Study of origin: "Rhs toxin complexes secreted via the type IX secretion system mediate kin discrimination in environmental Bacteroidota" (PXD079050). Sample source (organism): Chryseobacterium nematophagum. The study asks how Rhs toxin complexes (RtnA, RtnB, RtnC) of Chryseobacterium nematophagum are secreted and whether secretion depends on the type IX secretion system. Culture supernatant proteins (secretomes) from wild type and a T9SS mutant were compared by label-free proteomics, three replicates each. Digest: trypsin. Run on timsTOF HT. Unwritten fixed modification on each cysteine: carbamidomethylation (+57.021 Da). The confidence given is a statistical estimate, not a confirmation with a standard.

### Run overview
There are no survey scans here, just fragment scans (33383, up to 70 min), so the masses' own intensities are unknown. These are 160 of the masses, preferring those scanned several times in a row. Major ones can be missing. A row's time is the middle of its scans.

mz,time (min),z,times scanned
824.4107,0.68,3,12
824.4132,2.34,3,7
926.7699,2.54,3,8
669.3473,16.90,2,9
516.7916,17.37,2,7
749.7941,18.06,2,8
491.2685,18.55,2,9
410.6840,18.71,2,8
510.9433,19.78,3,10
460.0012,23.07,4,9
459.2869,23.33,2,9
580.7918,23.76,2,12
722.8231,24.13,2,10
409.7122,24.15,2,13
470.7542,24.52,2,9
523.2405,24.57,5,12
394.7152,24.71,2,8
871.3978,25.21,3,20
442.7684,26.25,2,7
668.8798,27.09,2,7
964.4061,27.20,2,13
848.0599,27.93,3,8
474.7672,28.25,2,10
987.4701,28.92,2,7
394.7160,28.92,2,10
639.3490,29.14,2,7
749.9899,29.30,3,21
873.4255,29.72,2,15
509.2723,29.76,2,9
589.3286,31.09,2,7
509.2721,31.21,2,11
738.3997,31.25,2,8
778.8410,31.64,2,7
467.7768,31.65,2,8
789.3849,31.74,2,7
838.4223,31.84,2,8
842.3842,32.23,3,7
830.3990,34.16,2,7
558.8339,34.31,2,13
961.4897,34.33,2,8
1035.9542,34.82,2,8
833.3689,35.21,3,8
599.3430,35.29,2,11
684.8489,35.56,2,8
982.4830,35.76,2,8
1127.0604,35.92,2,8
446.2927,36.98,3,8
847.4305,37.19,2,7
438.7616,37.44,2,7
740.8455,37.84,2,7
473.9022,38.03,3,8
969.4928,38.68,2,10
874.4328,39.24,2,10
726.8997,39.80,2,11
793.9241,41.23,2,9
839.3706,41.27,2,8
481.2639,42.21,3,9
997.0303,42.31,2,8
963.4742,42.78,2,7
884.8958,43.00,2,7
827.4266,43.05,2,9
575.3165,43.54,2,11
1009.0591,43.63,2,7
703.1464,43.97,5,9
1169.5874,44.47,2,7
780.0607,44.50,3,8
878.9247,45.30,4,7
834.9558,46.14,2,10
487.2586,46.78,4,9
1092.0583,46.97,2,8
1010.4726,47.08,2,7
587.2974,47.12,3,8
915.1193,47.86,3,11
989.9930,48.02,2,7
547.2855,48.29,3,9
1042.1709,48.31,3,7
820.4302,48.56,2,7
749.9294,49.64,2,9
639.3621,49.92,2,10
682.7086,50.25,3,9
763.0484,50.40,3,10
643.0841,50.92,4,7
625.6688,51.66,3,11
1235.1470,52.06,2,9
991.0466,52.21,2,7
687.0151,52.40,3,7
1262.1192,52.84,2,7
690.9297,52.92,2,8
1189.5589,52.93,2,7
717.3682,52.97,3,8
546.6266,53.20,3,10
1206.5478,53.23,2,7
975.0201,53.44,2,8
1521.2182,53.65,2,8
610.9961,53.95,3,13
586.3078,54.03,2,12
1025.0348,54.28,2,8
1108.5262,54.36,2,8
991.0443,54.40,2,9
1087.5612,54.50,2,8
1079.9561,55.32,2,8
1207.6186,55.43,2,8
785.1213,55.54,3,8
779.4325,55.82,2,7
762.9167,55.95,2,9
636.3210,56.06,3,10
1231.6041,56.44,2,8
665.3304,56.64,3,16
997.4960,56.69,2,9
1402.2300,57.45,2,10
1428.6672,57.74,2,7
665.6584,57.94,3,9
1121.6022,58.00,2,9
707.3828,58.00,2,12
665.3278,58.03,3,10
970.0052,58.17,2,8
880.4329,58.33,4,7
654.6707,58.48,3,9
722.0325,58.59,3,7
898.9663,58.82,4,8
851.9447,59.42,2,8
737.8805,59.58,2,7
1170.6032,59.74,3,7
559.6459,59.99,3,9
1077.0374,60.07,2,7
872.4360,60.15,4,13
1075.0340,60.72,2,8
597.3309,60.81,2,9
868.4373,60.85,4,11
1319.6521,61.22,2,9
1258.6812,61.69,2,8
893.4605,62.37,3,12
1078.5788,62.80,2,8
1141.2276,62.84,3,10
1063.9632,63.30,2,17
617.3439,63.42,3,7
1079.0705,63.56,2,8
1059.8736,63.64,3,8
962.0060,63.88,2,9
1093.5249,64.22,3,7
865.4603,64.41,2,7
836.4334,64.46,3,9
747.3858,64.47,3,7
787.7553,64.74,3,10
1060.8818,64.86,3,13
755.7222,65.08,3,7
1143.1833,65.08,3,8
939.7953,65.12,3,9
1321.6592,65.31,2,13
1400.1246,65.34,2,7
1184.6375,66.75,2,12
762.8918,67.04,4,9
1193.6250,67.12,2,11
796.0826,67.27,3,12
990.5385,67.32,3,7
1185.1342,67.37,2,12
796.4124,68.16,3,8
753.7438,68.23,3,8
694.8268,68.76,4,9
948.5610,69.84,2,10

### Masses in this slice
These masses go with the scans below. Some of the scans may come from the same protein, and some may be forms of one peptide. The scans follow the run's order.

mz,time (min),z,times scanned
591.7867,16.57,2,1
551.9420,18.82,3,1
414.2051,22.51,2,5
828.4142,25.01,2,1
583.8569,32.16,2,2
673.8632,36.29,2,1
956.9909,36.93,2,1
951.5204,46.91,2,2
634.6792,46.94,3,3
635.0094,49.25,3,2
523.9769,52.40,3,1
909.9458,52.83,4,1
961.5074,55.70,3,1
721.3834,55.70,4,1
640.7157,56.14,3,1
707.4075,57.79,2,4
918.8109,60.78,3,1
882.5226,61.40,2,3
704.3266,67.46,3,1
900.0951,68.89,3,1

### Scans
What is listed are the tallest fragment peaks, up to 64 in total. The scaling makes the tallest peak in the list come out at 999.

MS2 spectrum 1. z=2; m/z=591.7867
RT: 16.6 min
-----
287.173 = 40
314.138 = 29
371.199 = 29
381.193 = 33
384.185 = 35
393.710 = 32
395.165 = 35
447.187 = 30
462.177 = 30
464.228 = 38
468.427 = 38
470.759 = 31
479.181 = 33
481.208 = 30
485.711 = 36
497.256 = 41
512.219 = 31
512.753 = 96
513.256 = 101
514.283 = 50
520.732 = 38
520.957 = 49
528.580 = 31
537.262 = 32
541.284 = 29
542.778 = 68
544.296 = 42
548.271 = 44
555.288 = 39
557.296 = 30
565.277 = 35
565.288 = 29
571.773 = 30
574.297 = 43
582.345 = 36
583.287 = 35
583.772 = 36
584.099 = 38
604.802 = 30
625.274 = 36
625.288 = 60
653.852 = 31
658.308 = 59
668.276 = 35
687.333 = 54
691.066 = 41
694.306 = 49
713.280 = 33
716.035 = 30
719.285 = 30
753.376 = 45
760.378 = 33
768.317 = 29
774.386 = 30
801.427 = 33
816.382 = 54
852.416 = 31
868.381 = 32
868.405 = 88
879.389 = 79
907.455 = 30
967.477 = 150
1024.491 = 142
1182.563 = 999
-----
Assignment: SAGVDKEEGYK (0.99)
From: Phosphoribosylformylglycinamidine cyclo-ligase (purM, A0A3M7LAH2)
Fragment ions: 512.753 y9++, 513.256 y9++ 13C, 548.271 y10++, 625.288 y5, 687.333 b7, 753.376 y6, 816.382 b8, 868.405 y7, 967.477 y8, 1024.491 y9, 1182.563 prec

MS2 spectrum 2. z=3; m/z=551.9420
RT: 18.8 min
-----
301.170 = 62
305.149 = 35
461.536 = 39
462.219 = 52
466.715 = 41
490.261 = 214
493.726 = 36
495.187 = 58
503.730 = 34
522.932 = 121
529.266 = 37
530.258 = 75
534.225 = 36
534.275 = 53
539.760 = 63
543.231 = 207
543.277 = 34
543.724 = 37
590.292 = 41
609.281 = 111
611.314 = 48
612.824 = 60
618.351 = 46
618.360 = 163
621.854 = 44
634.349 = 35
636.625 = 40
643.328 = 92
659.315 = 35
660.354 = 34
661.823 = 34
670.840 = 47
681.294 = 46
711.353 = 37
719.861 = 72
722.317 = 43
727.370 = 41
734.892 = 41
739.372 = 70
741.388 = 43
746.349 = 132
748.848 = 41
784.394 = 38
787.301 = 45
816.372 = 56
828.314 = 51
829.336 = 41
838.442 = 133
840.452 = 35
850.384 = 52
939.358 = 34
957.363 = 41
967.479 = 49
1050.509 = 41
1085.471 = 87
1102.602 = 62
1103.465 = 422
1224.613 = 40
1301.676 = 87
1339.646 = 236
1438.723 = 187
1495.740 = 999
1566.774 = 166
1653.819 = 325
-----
Compared with scan 1, this peptide measures about 471.25 Da heavier. The peaks in common include that scan's b8. Shifted by that mass: scan 1's y6 to 1224.613 (y10 here), y7 to 1339.646 (y11 here), y8 to 1438.723 (y12 here), y9 to 1495.740 (y13 here).
Assignment: SAGVDKEEGYKTVDR (0.99)
From: Phosphoribosylformylglycinamidine cyclo-ligase (purM, A0A3M7LAH2)
Fragment ions: 301.170 y5-NH3++, 490.261 y4, 522.932 y14+++, 539.760 y9-H2O++, 618.360 y5, 711.353 y12-NH3++, 719.861 y12++, 739.372 y13-H2O++, 816.372 b8, 838.442 y7, 967.479 y8, 1224.613 y10, 1339.646 y11, 1438.723 y12, 1495.740 y13, 1566.774 y14

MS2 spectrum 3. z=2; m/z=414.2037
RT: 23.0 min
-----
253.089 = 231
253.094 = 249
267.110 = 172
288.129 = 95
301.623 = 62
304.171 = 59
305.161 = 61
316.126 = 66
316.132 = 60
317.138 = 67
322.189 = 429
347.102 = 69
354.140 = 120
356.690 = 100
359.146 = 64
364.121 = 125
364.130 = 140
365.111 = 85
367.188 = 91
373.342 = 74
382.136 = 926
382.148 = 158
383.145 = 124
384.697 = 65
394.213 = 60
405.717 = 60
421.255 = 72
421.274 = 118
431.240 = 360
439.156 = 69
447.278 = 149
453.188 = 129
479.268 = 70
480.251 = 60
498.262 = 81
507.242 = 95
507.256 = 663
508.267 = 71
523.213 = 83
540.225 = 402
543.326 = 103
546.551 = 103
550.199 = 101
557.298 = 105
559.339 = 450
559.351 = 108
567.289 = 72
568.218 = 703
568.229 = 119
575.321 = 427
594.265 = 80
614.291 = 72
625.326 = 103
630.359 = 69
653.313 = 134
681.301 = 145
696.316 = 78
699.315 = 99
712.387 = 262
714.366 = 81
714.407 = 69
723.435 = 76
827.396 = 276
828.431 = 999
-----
Assignment: unidentified

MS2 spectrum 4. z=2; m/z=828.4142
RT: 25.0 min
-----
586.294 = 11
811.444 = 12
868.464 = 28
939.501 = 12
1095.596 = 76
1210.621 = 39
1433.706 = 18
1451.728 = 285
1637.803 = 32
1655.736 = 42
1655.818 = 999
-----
Assignment: unassigned

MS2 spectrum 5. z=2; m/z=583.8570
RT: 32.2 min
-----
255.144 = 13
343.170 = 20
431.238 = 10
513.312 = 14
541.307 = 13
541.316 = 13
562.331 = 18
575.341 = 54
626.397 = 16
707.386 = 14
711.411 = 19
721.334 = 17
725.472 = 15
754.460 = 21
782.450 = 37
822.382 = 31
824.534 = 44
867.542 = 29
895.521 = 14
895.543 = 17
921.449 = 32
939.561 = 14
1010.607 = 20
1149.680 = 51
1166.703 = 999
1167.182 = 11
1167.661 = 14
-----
Assignment: RADVVIGALPR (0.99)
From: alanine dehydrogenase (D1631_13590, A0A3M7TH42)
Fragment ions: 255.144 y2-NH3, 343.170 b3, 513.312 y5, 541.307 b5, 575.341 prec-NH3++, 626.397 y6, 711.411 b7, 725.472 y7, 754.460 a8, 782.450 b8, 824.534 y8, 867.542 a9, 895.543 b9, 939.561 y9, 1010.607 y10, 1166.703 prec

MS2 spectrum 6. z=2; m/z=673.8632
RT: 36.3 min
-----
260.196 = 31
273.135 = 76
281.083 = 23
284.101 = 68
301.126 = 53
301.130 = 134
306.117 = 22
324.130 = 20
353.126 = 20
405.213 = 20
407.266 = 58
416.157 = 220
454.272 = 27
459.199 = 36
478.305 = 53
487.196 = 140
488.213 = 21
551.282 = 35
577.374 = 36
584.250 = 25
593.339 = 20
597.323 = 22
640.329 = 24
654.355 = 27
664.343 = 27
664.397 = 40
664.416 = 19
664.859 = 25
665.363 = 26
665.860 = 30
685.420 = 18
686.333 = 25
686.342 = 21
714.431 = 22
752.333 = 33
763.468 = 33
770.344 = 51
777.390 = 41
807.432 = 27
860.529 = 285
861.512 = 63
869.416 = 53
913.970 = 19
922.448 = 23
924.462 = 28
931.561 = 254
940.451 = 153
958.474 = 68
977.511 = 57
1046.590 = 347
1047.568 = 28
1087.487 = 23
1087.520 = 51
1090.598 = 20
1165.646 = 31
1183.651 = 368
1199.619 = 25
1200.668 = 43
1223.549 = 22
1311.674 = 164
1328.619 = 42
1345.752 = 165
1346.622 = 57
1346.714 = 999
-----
Assignment: YHDAPVSVAFIK (0.99)
From: Adenine deaminase (ade, A0A3M7LA50)
Fragment ions: 260.196 y2, 273.135 a2, 301.130 b2, 324.130 internal HDA, 405.213 internal SVAF, 407.266 y3, 416.157 b3, 459.199 a4, 478.305 y4, 487.196 b4, 577.374 y5, 584.250 b5, 664.397 y6, 664.859 prec-H2O++, 665.363 prec-H2O++ 13C, 665.860 prec-H2O++ 13C2, 752.333 b7-H2O, 763.468 y7, 770.344 b7, 860.529 y8, 869.416 b8, 922.448 b9-H2O, 931.561 y9, 940.451 b9, 1046.590 y10, 1087.520 b10, 1165.646 y11-H2O, 1183.651 y11, 1346.714 prec

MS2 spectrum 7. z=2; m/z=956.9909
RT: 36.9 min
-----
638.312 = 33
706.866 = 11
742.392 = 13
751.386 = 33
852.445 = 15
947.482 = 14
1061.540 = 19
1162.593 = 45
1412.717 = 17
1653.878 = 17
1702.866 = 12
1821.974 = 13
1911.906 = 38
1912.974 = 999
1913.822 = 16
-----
Assignment: VCGIAHITGGGLYENVPR (0.90)
From: Phosphoribosylformylglycinamidine cyclo-ligase (purM, A0A3M7LAH2)
Fragment ions: 638.312 b6, 706.866 y13++, 742.392 y14++, 751.386 b7, 852.445 b8, 947.482 y8, 1061.540 y10, 1162.593 y11, 1412.717 y13, 1653.878 y16, 1912.974 prec

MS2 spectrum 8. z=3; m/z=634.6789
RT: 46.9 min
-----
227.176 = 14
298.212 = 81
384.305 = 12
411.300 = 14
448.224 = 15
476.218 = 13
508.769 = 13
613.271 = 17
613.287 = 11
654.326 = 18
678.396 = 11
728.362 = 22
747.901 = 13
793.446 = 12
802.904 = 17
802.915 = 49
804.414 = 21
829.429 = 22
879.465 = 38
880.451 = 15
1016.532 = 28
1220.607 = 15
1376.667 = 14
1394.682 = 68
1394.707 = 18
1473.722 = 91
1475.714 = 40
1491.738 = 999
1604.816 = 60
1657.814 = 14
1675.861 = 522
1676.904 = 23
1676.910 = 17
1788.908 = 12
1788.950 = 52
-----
Assignment: IIALPSSGFHSNGFSLVR (0.99)
From: Phosphoribosylformylglycinamidine cyclo-ligase (purM, A0A3M7LAH2)
Fragment ions: 227.176 b2, 298.212 b3, 411.300 b4, 476.218 internal PSSGF, 508.769 y9++, 613.271 internal PSSGFH, 654.326 y12++, 678.396 y6, 802.915 y15++, 829.429 y16-H2O++, 879.465 y8, 1016.532 y9, 1220.607 y11, 1376.667 y13-H2O, 1394.682 y13, 1473.722 y14-H2O, 1491.738 y14, 1604.816 y15, 1675.861 y16, 1788.950 y17

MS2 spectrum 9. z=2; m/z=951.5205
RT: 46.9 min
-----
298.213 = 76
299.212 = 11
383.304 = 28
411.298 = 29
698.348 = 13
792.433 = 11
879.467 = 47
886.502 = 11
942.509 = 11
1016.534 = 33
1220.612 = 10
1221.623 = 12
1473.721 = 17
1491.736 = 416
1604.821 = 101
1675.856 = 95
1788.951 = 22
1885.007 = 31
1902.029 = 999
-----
Same neutral mass as scan 8, in a different charge state and at about the same time. Recurring here: scan 8's b4, y8, y9, y11, y14, y15, y16 and y17.
Assignment: IIALPSSGFHSNGFSLVR (0.90)
From: Phosphoribosylformylglycinamidine cyclo-ligase (purM, A0A3M7LAH2)
Fragment ions: 298.213 b3, 383.304 a4, 411.298 b4, 792.433 y7, 879.467 y8, 886.502 b9, 942.509 prec-H2O++, 1016.534 y9, 1220.612 y11, 1221.623 y11 13C, 1473.721 y14-H2O, 1491.736 y14, 1604.821 y15, 1675.856 y16, 1788.951 y17, 1902.029 prec

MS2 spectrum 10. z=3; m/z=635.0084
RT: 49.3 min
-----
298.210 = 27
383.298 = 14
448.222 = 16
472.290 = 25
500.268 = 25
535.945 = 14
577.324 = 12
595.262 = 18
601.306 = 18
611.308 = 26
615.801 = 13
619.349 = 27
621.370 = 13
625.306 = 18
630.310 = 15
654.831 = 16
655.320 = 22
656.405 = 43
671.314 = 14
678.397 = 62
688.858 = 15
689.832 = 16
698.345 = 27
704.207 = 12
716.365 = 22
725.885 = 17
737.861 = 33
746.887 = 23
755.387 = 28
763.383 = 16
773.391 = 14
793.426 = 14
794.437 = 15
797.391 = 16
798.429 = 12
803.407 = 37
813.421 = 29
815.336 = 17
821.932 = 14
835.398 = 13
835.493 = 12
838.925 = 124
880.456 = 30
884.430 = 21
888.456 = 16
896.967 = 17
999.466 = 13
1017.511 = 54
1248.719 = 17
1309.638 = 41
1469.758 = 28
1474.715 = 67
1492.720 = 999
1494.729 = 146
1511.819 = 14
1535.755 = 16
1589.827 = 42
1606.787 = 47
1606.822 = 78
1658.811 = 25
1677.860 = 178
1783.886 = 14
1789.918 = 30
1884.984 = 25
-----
Relative to scan 9, the neutral mass is about 0.98 Da heavier. Shared peaks include scan 9's b3. Shifted by that mass: that scan's y7 to 793.426, y8 to 880.456, y9 to 1017.511, y14 to 1492.720, y17 to 1789.918.
Assignment: IIALPSSGFHSN[+0.9840]GFSLVR (0.99)
From: Phosphoribosylformylglycinamidine cyclo-ligase (purM, A0A3M7LAH2)
Fragment ions: 298.210 b3, 611.308 y11++, 621.370 y5, 654.831 y12++, 678.397 y6, 689.832 y13-NH3++, 698.345 y13++, 737.861 y14-H2O++, 793.426 y7, 803.407 y15++, 838.925 y16++, 880.456 y8, 1017.511 y9, 1474.715 y14-H2O, 1492.720 y14, 1658.811 y16-H2O, 1789.918 y17

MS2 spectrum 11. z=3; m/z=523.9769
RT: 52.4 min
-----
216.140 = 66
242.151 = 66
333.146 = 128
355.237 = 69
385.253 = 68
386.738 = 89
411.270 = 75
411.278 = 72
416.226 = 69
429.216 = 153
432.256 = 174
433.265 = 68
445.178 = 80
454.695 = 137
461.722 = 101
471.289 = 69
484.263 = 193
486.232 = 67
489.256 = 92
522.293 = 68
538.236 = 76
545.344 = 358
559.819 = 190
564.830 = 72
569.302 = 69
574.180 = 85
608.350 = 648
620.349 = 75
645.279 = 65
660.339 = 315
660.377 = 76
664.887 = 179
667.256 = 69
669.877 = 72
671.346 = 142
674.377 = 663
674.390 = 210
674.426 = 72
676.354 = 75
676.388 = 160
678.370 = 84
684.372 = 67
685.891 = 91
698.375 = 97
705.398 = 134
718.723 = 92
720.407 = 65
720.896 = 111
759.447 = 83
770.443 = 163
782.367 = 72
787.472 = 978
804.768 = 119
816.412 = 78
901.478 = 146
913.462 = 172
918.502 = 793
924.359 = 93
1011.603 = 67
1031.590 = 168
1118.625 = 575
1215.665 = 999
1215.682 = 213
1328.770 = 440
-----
Assignment: IQIPSIMLELEKR (0.99)
From: Phosphoribosylformylglycinamidine cyclo-ligase (purM, A0A3M7LAH2)
Fragment ions: 242.151 b2, 355.237 b3, 429.216 internal PSIM, 432.256 y3, 522.293 b5-NH3, 545.344 y4, 559.819 y9++, 608.350 y10++, 664.887 y11++, 671.346 internal PSIMLE, 674.377 y5, 720.407 y12-NH3++, 770.443 y6-NH3, 787.472 y6, 901.478 y7-NH3, 918.502 y7, 1031.590 y8, 1118.625 y9, 1215.682 y10, 1328.770 y11

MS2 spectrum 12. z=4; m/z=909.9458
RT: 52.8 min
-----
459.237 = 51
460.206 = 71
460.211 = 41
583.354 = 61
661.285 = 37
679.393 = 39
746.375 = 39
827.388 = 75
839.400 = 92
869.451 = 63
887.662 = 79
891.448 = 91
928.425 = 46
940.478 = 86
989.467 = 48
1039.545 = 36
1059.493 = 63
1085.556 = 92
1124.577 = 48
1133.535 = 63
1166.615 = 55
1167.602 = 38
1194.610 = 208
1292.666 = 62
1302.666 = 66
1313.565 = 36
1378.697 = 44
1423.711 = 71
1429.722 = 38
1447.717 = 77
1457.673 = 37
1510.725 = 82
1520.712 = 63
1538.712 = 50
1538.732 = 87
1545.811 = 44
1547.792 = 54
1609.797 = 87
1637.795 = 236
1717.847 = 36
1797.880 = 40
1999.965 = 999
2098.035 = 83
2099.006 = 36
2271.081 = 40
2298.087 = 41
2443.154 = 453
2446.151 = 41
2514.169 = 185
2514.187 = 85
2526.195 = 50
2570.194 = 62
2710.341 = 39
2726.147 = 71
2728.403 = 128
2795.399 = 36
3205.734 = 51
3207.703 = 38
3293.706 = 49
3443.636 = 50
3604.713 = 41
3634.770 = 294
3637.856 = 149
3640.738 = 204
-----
Assignment: KVPFHFYFGAPSCVPATDFETAGAVIDAHDIEK (0.90)
From: Adenine deaminase (ade, A0A3M7LA50)
Fragment ions: 661.285 internal PATDFE, 827.388 y7, 940.478 y8, 1039.545 y9, 1166.615 a10, 1167.602 y11, 1194.610 b10, 1378.697 b12, 1510.725 a13, 1520.712 b13-H2O, 1538.732 b13, 1609.797 a14, 1637.795 b14, 1999.965 y19, 2298.087 b20, 2443.154 y23, 2514.187 y24

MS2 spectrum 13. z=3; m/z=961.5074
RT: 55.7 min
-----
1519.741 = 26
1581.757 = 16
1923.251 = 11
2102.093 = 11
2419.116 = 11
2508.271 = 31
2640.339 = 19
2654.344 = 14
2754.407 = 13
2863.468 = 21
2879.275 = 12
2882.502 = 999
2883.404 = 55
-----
Assignment: KVFPNFEEEFEGKPLYETLLVPTR (0.60) / something unlisted (0.40)
From: Phosphoribosylformylglycinamidine cyclo-ligase (purM, A0A3M7LAH2), if the peptide is right
Fragment ions: 1581.757 b13, 2508.271 y21, 2754.407 y23, 2882.502 prec

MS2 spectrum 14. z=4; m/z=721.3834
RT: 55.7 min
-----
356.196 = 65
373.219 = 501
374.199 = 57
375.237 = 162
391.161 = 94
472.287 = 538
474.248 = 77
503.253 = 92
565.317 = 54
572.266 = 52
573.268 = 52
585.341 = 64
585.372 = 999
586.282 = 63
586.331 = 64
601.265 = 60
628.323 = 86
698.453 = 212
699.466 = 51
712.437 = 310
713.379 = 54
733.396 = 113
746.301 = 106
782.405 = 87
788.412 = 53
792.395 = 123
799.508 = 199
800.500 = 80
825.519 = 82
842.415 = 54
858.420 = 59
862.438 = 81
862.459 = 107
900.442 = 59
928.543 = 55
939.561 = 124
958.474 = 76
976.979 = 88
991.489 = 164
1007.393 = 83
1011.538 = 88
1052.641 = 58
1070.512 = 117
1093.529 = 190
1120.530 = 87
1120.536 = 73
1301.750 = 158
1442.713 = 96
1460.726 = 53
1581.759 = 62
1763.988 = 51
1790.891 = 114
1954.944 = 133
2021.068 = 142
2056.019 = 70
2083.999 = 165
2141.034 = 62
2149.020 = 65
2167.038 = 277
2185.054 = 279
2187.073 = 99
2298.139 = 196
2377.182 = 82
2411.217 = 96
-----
Assignment: KVFPNFEEEFEGKPLYETLLVPTR (0.99)
From: Phosphoribosylformylglycinamidine cyclo-ligase (purM, A0A3M7LAH2)
Fragment ions: 356.196 y3-NH3, 373.219 y3, 375.237 b3, 472.287 b4, 503.253 internal PLYE, 585.372 y5, 586.331 b5, 698.453 y6, 733.396 b6, 746.301 internal PNFEEE, 799.508 y7, 862.438 b7, 928.543 y8, 991.489 b8, 1120.530 b9, 1301.750 y11, 1581.759 b13, 1954.944 b16, 2021.068 y17, 2083.999 b17, 2167.038 b18-H2O, 2185.054 b18, 2298.139 b19, 2411.217 b20
Another precursor seems to contribute: ENFLNIPNILQK/2 at m/z 721.91, with 391.161 b3, 712.437 y6, 825.519 y7, 939.561 y8, 1052.641 y9

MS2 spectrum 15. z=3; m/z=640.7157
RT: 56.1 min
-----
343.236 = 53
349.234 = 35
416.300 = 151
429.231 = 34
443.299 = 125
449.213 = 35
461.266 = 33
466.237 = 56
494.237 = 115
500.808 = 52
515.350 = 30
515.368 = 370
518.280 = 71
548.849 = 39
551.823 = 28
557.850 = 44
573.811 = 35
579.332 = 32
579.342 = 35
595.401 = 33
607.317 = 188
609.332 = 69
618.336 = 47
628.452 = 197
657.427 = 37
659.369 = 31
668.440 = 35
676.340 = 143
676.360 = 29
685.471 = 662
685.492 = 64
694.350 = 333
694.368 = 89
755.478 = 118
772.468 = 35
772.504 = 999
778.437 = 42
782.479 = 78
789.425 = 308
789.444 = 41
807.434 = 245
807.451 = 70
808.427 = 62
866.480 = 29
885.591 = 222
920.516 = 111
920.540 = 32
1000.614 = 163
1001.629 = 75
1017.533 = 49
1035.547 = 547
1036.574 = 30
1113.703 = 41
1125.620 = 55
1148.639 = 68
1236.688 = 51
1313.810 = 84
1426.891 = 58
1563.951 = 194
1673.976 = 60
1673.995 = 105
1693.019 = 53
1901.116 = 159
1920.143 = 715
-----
Assignment: DIQHISILDLSGIVIKR (0.99)
From: T9SS C-terminal target domain-containing protein (D1632_04245, A0A3M7LGH3)
Fragment ions: 343.236 y6++, 416.300 y3, 429.231 internal SILD, 443.299 y8++, 466.237 a4, 494.237 b4, 500.808 y9++, 515.368 y4, 518.280 b9++, 548.849 y10-NH3++, 607.317 b5, 609.332 b11-H2O++, 618.336 b11++, 628.452 y5, 668.440 y6-NH3, 676.340 b6-H2O, 685.471 y6, 694.350 b6, 755.478 y7-NH3, 772.504 y7, 782.479 y14++, 789.425 b7-H2O, 807.434 b7, 885.591 y8, 920.516 b8, 1000.614 y9, 1017.533 b9-H2O, 1035.547 b9, 1113.703 y10, 1148.639 b10, 1313.810 y12, 1426.891 y13, 1563.951 y14, 1673.995 y15-H2O

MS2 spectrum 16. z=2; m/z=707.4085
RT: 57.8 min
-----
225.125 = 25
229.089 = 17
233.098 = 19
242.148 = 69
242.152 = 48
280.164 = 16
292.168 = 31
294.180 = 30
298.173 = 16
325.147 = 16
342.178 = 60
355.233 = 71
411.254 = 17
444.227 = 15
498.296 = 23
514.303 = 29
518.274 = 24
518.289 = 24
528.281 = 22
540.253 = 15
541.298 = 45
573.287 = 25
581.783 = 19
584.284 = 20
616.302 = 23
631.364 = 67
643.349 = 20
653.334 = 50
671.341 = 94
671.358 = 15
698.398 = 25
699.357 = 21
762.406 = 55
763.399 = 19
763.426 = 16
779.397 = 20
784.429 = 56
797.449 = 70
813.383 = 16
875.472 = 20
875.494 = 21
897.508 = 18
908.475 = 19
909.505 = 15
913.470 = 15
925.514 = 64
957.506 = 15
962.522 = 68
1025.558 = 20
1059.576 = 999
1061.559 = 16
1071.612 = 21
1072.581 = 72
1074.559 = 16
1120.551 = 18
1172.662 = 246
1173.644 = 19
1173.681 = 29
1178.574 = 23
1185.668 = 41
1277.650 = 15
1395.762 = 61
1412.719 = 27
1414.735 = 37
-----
Against scan 11, the neutral mass is about 156.11 Da lighter. Shared peaks include that scan's b2 and b3. Moved by the same mass: scan 11's y6 to 631.364 (y5 here), y7 to 762.406 (y6 here), y8 to 875.494 (y7 here), y9 to 962.522 (y8 here), y10 to 1059.576 (y9 here).
Assignment: IQIPSIMLELEK (0.99)
From: Phosphoribosylformylglycinamidine cyclo-ligase (purM, A0A3M7LAH2)
Fragment ions: 225.125 b2-NH3, 242.148 b2, 355.233 b3, 518.289 y4, 631.364 y5, 671.341 internal PSIMLE, 698.398 prec-H2O++, 762.406 y6, 875.494 y7, 962.522 y8, 1025.558 b9, 1059.576 y9, 1172.662 y10
Another precursor seems to contribute: NNLFQVGLAYKF/2 at m/z 707.38, with 294.180 y2, 342.178 b3, 528.281 y4, 925.514 y8, 1072.581 y9, 1185.668 y10

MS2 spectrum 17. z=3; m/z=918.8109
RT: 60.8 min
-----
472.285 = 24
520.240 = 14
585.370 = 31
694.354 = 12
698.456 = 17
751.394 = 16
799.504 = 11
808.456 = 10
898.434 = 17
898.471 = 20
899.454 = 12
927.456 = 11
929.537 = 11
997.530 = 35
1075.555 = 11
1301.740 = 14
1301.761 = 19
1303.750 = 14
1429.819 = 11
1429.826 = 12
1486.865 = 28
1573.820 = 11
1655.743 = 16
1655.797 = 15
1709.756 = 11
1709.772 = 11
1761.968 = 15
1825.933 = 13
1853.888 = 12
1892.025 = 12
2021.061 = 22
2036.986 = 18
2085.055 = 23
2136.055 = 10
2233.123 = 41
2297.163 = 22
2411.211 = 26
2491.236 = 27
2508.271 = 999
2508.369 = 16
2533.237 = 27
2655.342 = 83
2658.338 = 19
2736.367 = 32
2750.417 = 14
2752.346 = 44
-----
Compared with scan 14, the neutral mass is about 128.09 Da lighter. Shared peaks include that scan's y5, y6, y7, y11 and y17.
Assignment: VFPNFEEEFEGKPLYETLLVPTR (0.99)
From: Phosphoribosylformylglycinamidine cyclo-ligase (purM, A0A3M7LAH2)
Fragment ions: 472.285 y4, 585.370 y5, 698.456 y6, 799.504 y7, 808.456 y14++, 1075.555 y18++, 1301.740 y11, 1429.826 y12, 1486.865 y13, 1892.025 y16, 2021.061 y17, 2297.163 y19, 2411.211 y20, 2491.236 y21-NH3, 2508.271 y21, 2655.342 y22

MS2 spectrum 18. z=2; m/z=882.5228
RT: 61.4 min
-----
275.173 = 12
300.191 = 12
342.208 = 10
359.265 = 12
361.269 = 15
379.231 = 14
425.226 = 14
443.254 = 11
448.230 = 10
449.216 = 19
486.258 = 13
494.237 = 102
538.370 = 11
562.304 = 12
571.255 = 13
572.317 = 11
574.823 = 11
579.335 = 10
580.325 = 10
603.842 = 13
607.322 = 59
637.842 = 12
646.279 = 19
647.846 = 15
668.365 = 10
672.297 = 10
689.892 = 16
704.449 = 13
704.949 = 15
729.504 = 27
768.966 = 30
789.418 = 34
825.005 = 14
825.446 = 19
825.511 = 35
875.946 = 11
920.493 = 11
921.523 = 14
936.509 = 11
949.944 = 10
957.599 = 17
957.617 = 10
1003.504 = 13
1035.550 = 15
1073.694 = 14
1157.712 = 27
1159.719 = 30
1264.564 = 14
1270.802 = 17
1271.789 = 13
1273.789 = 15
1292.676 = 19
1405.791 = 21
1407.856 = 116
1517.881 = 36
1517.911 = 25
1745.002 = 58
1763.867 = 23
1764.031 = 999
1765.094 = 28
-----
Against scan 15, the neutral mass is about 156.09 Da lighter. Shared peaks include that scan's b4, b5 and b9. Moved by the same mass: that scan's y4 to 359.265 (y3 here), y10 to 957.599 (y9 here), y12 to 1157.712 (y11 here), y13 to 1270.802 (y12 here), y14 to 1407.856 (y13 here).
Assignment: DIQHISILDLSGIVIK (0.99)
From: T9SS C-terminal target domain-containing protein (D1632_04245, A0A3M7LGH3)
Fragment ions: 359.265 y3, 494.237 b4, 574.823 b10++, 607.322 b5, 637.842 b12-H2O++, 789.418 b7-H2O, 825.005 y15++, 957.599 y9, 1035.550 b9, 1157.712 y11, 1270.802 y12, 1292.676 b12, 1407.856 y13, 1517.911 y14-H2O, 1764.031 prec

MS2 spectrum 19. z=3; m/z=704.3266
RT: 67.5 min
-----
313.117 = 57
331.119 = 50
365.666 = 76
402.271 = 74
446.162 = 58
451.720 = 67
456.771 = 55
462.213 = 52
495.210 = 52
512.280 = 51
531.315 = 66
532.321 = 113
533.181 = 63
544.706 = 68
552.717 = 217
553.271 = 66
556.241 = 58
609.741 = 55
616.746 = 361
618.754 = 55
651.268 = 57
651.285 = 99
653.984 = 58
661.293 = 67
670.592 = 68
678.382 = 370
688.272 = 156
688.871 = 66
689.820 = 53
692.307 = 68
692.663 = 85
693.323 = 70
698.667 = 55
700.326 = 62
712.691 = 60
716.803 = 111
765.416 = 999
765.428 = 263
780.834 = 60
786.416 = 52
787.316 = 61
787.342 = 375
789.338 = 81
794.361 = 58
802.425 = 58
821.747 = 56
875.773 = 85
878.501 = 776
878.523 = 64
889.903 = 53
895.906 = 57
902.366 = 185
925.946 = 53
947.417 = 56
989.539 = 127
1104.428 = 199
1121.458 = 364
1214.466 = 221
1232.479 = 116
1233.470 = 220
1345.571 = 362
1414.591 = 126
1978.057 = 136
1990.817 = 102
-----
Assignment: not identified
Part of the spectrum fits: DGSYHQVDSDQLSFELAAK/3 at m/z 703.99, with 402.271 y4, 531.315 y5, 678.382 y6, 688.272 b6, 765.416 y7, 787.342 b7, 878.501 y8, 902.366 b8, 1104.428 b10, 1232.479 b11, 1345.571 b12

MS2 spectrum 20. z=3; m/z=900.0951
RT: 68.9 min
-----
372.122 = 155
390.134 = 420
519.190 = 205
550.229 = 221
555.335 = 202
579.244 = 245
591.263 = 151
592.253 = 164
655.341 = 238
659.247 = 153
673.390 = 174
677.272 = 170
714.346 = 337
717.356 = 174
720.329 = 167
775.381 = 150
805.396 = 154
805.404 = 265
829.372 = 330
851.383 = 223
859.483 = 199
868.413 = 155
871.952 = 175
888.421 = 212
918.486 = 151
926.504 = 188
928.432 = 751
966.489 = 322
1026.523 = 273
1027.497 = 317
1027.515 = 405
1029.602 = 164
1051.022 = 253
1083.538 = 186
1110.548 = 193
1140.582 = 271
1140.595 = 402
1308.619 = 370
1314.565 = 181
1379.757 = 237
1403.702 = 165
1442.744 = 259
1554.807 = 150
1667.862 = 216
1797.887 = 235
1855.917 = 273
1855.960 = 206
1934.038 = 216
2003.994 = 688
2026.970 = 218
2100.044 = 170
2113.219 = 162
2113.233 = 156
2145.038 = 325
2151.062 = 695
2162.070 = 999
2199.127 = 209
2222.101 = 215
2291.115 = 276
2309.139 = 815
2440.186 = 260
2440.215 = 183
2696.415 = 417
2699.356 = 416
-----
Assignment: EEMFGTFNMGIGMILVVDTEHAEK (0.99)
From: Phosphoribosylformylglycinamidine cyclo-ligase (purM, A0A3M7LAH2)
Fragment ions: 372.122 b3-H2O, 390.134 b3, 519.190 b4-H2O, 677.272 b6-H2O, 714.346 y6, 829.372 y7, 871.952 y16++, 928.432 y8, 1027.497 y9, 1140.595 y10, 1314.565 b12, 1554.807 y14, 2003.994 y18, 2145.038 y20-NH3, 2162.070 y20, 2291.115 y21-H2O, 2309.139 y21, 2440.186 y22

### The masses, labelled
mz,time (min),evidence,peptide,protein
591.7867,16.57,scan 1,SAGVDKEEGYK,purM
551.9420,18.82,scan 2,SAGVDKEEGYKTVDR,purM
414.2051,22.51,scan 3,not assigned,-
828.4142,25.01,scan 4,not assigned,-
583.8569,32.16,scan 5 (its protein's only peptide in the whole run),RADVVIGALPR,alanine dehydrogenase (A0A3M7TH42) (rests on one peptide)
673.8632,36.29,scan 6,YHDAPVSVAFIK,ade
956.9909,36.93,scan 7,VCGIAHITGGGLYENVPR,purM
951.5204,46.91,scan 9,IIALPSSGFHSNGFSLVR,purM
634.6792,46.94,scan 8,IIALPSSGFHSNGFSLVR,purM
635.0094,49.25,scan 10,IIALPSSGFHSN[+0.9840]GFSLVR,purM
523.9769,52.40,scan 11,IQIPSIMLELEKR,purM
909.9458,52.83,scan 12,KVPFHFYFGAPSCVPATDFETAGAVIDAHDIEK,ade
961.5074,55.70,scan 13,KVFPNFEEEFEGKPLYETLLVPTR (uncertain),"purM, if the peptide is right"
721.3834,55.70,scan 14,KVFPNFEEEFEGKPLYETLLVPTR,purM
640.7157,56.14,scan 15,DIQHISILDLSGIVIKR,T9SS C-terminal target domain-containing protein (A0A3M7LGH3)
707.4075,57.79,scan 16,IQIPSIMLELEK,purM
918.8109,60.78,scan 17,VFPNFEEEFEGKPLYETLLVPTR,purM
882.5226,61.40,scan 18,DIQHISILDLSGIVIK,T9SS C-terminal target domain-containing protein (A0A3M7LGH3)
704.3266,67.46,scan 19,not assigned,-
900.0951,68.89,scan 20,EEMFGTFNMGIGMILVVDTEHAEK,purM

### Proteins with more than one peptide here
- Scans 1, 2, 7, 8, 9, 10, 11, 14, 16, 17 and 20: 9 peptides of Phosphoribosylformylglycinamidine cyclo-ligase (purM, A0A3M7LAH2). These scans cover residues 7-21, 176-217, 232-249, 264-276 and 282-305 of its 330 residues. Scan 13 may belong here too.
- Scans 6 and 12: 2 peptides of Adenine deaminase (ade, A0A3M7LA50). These scans cover residues 101-133 and 403-414 of its 542 residues.
- Scans 15 and 18: 2 peptides of T9SS C-terminal target domain-containing protein (D1632_04245, A0A3M7LGH3). These scans cover residues 503-519 of its 556 residues.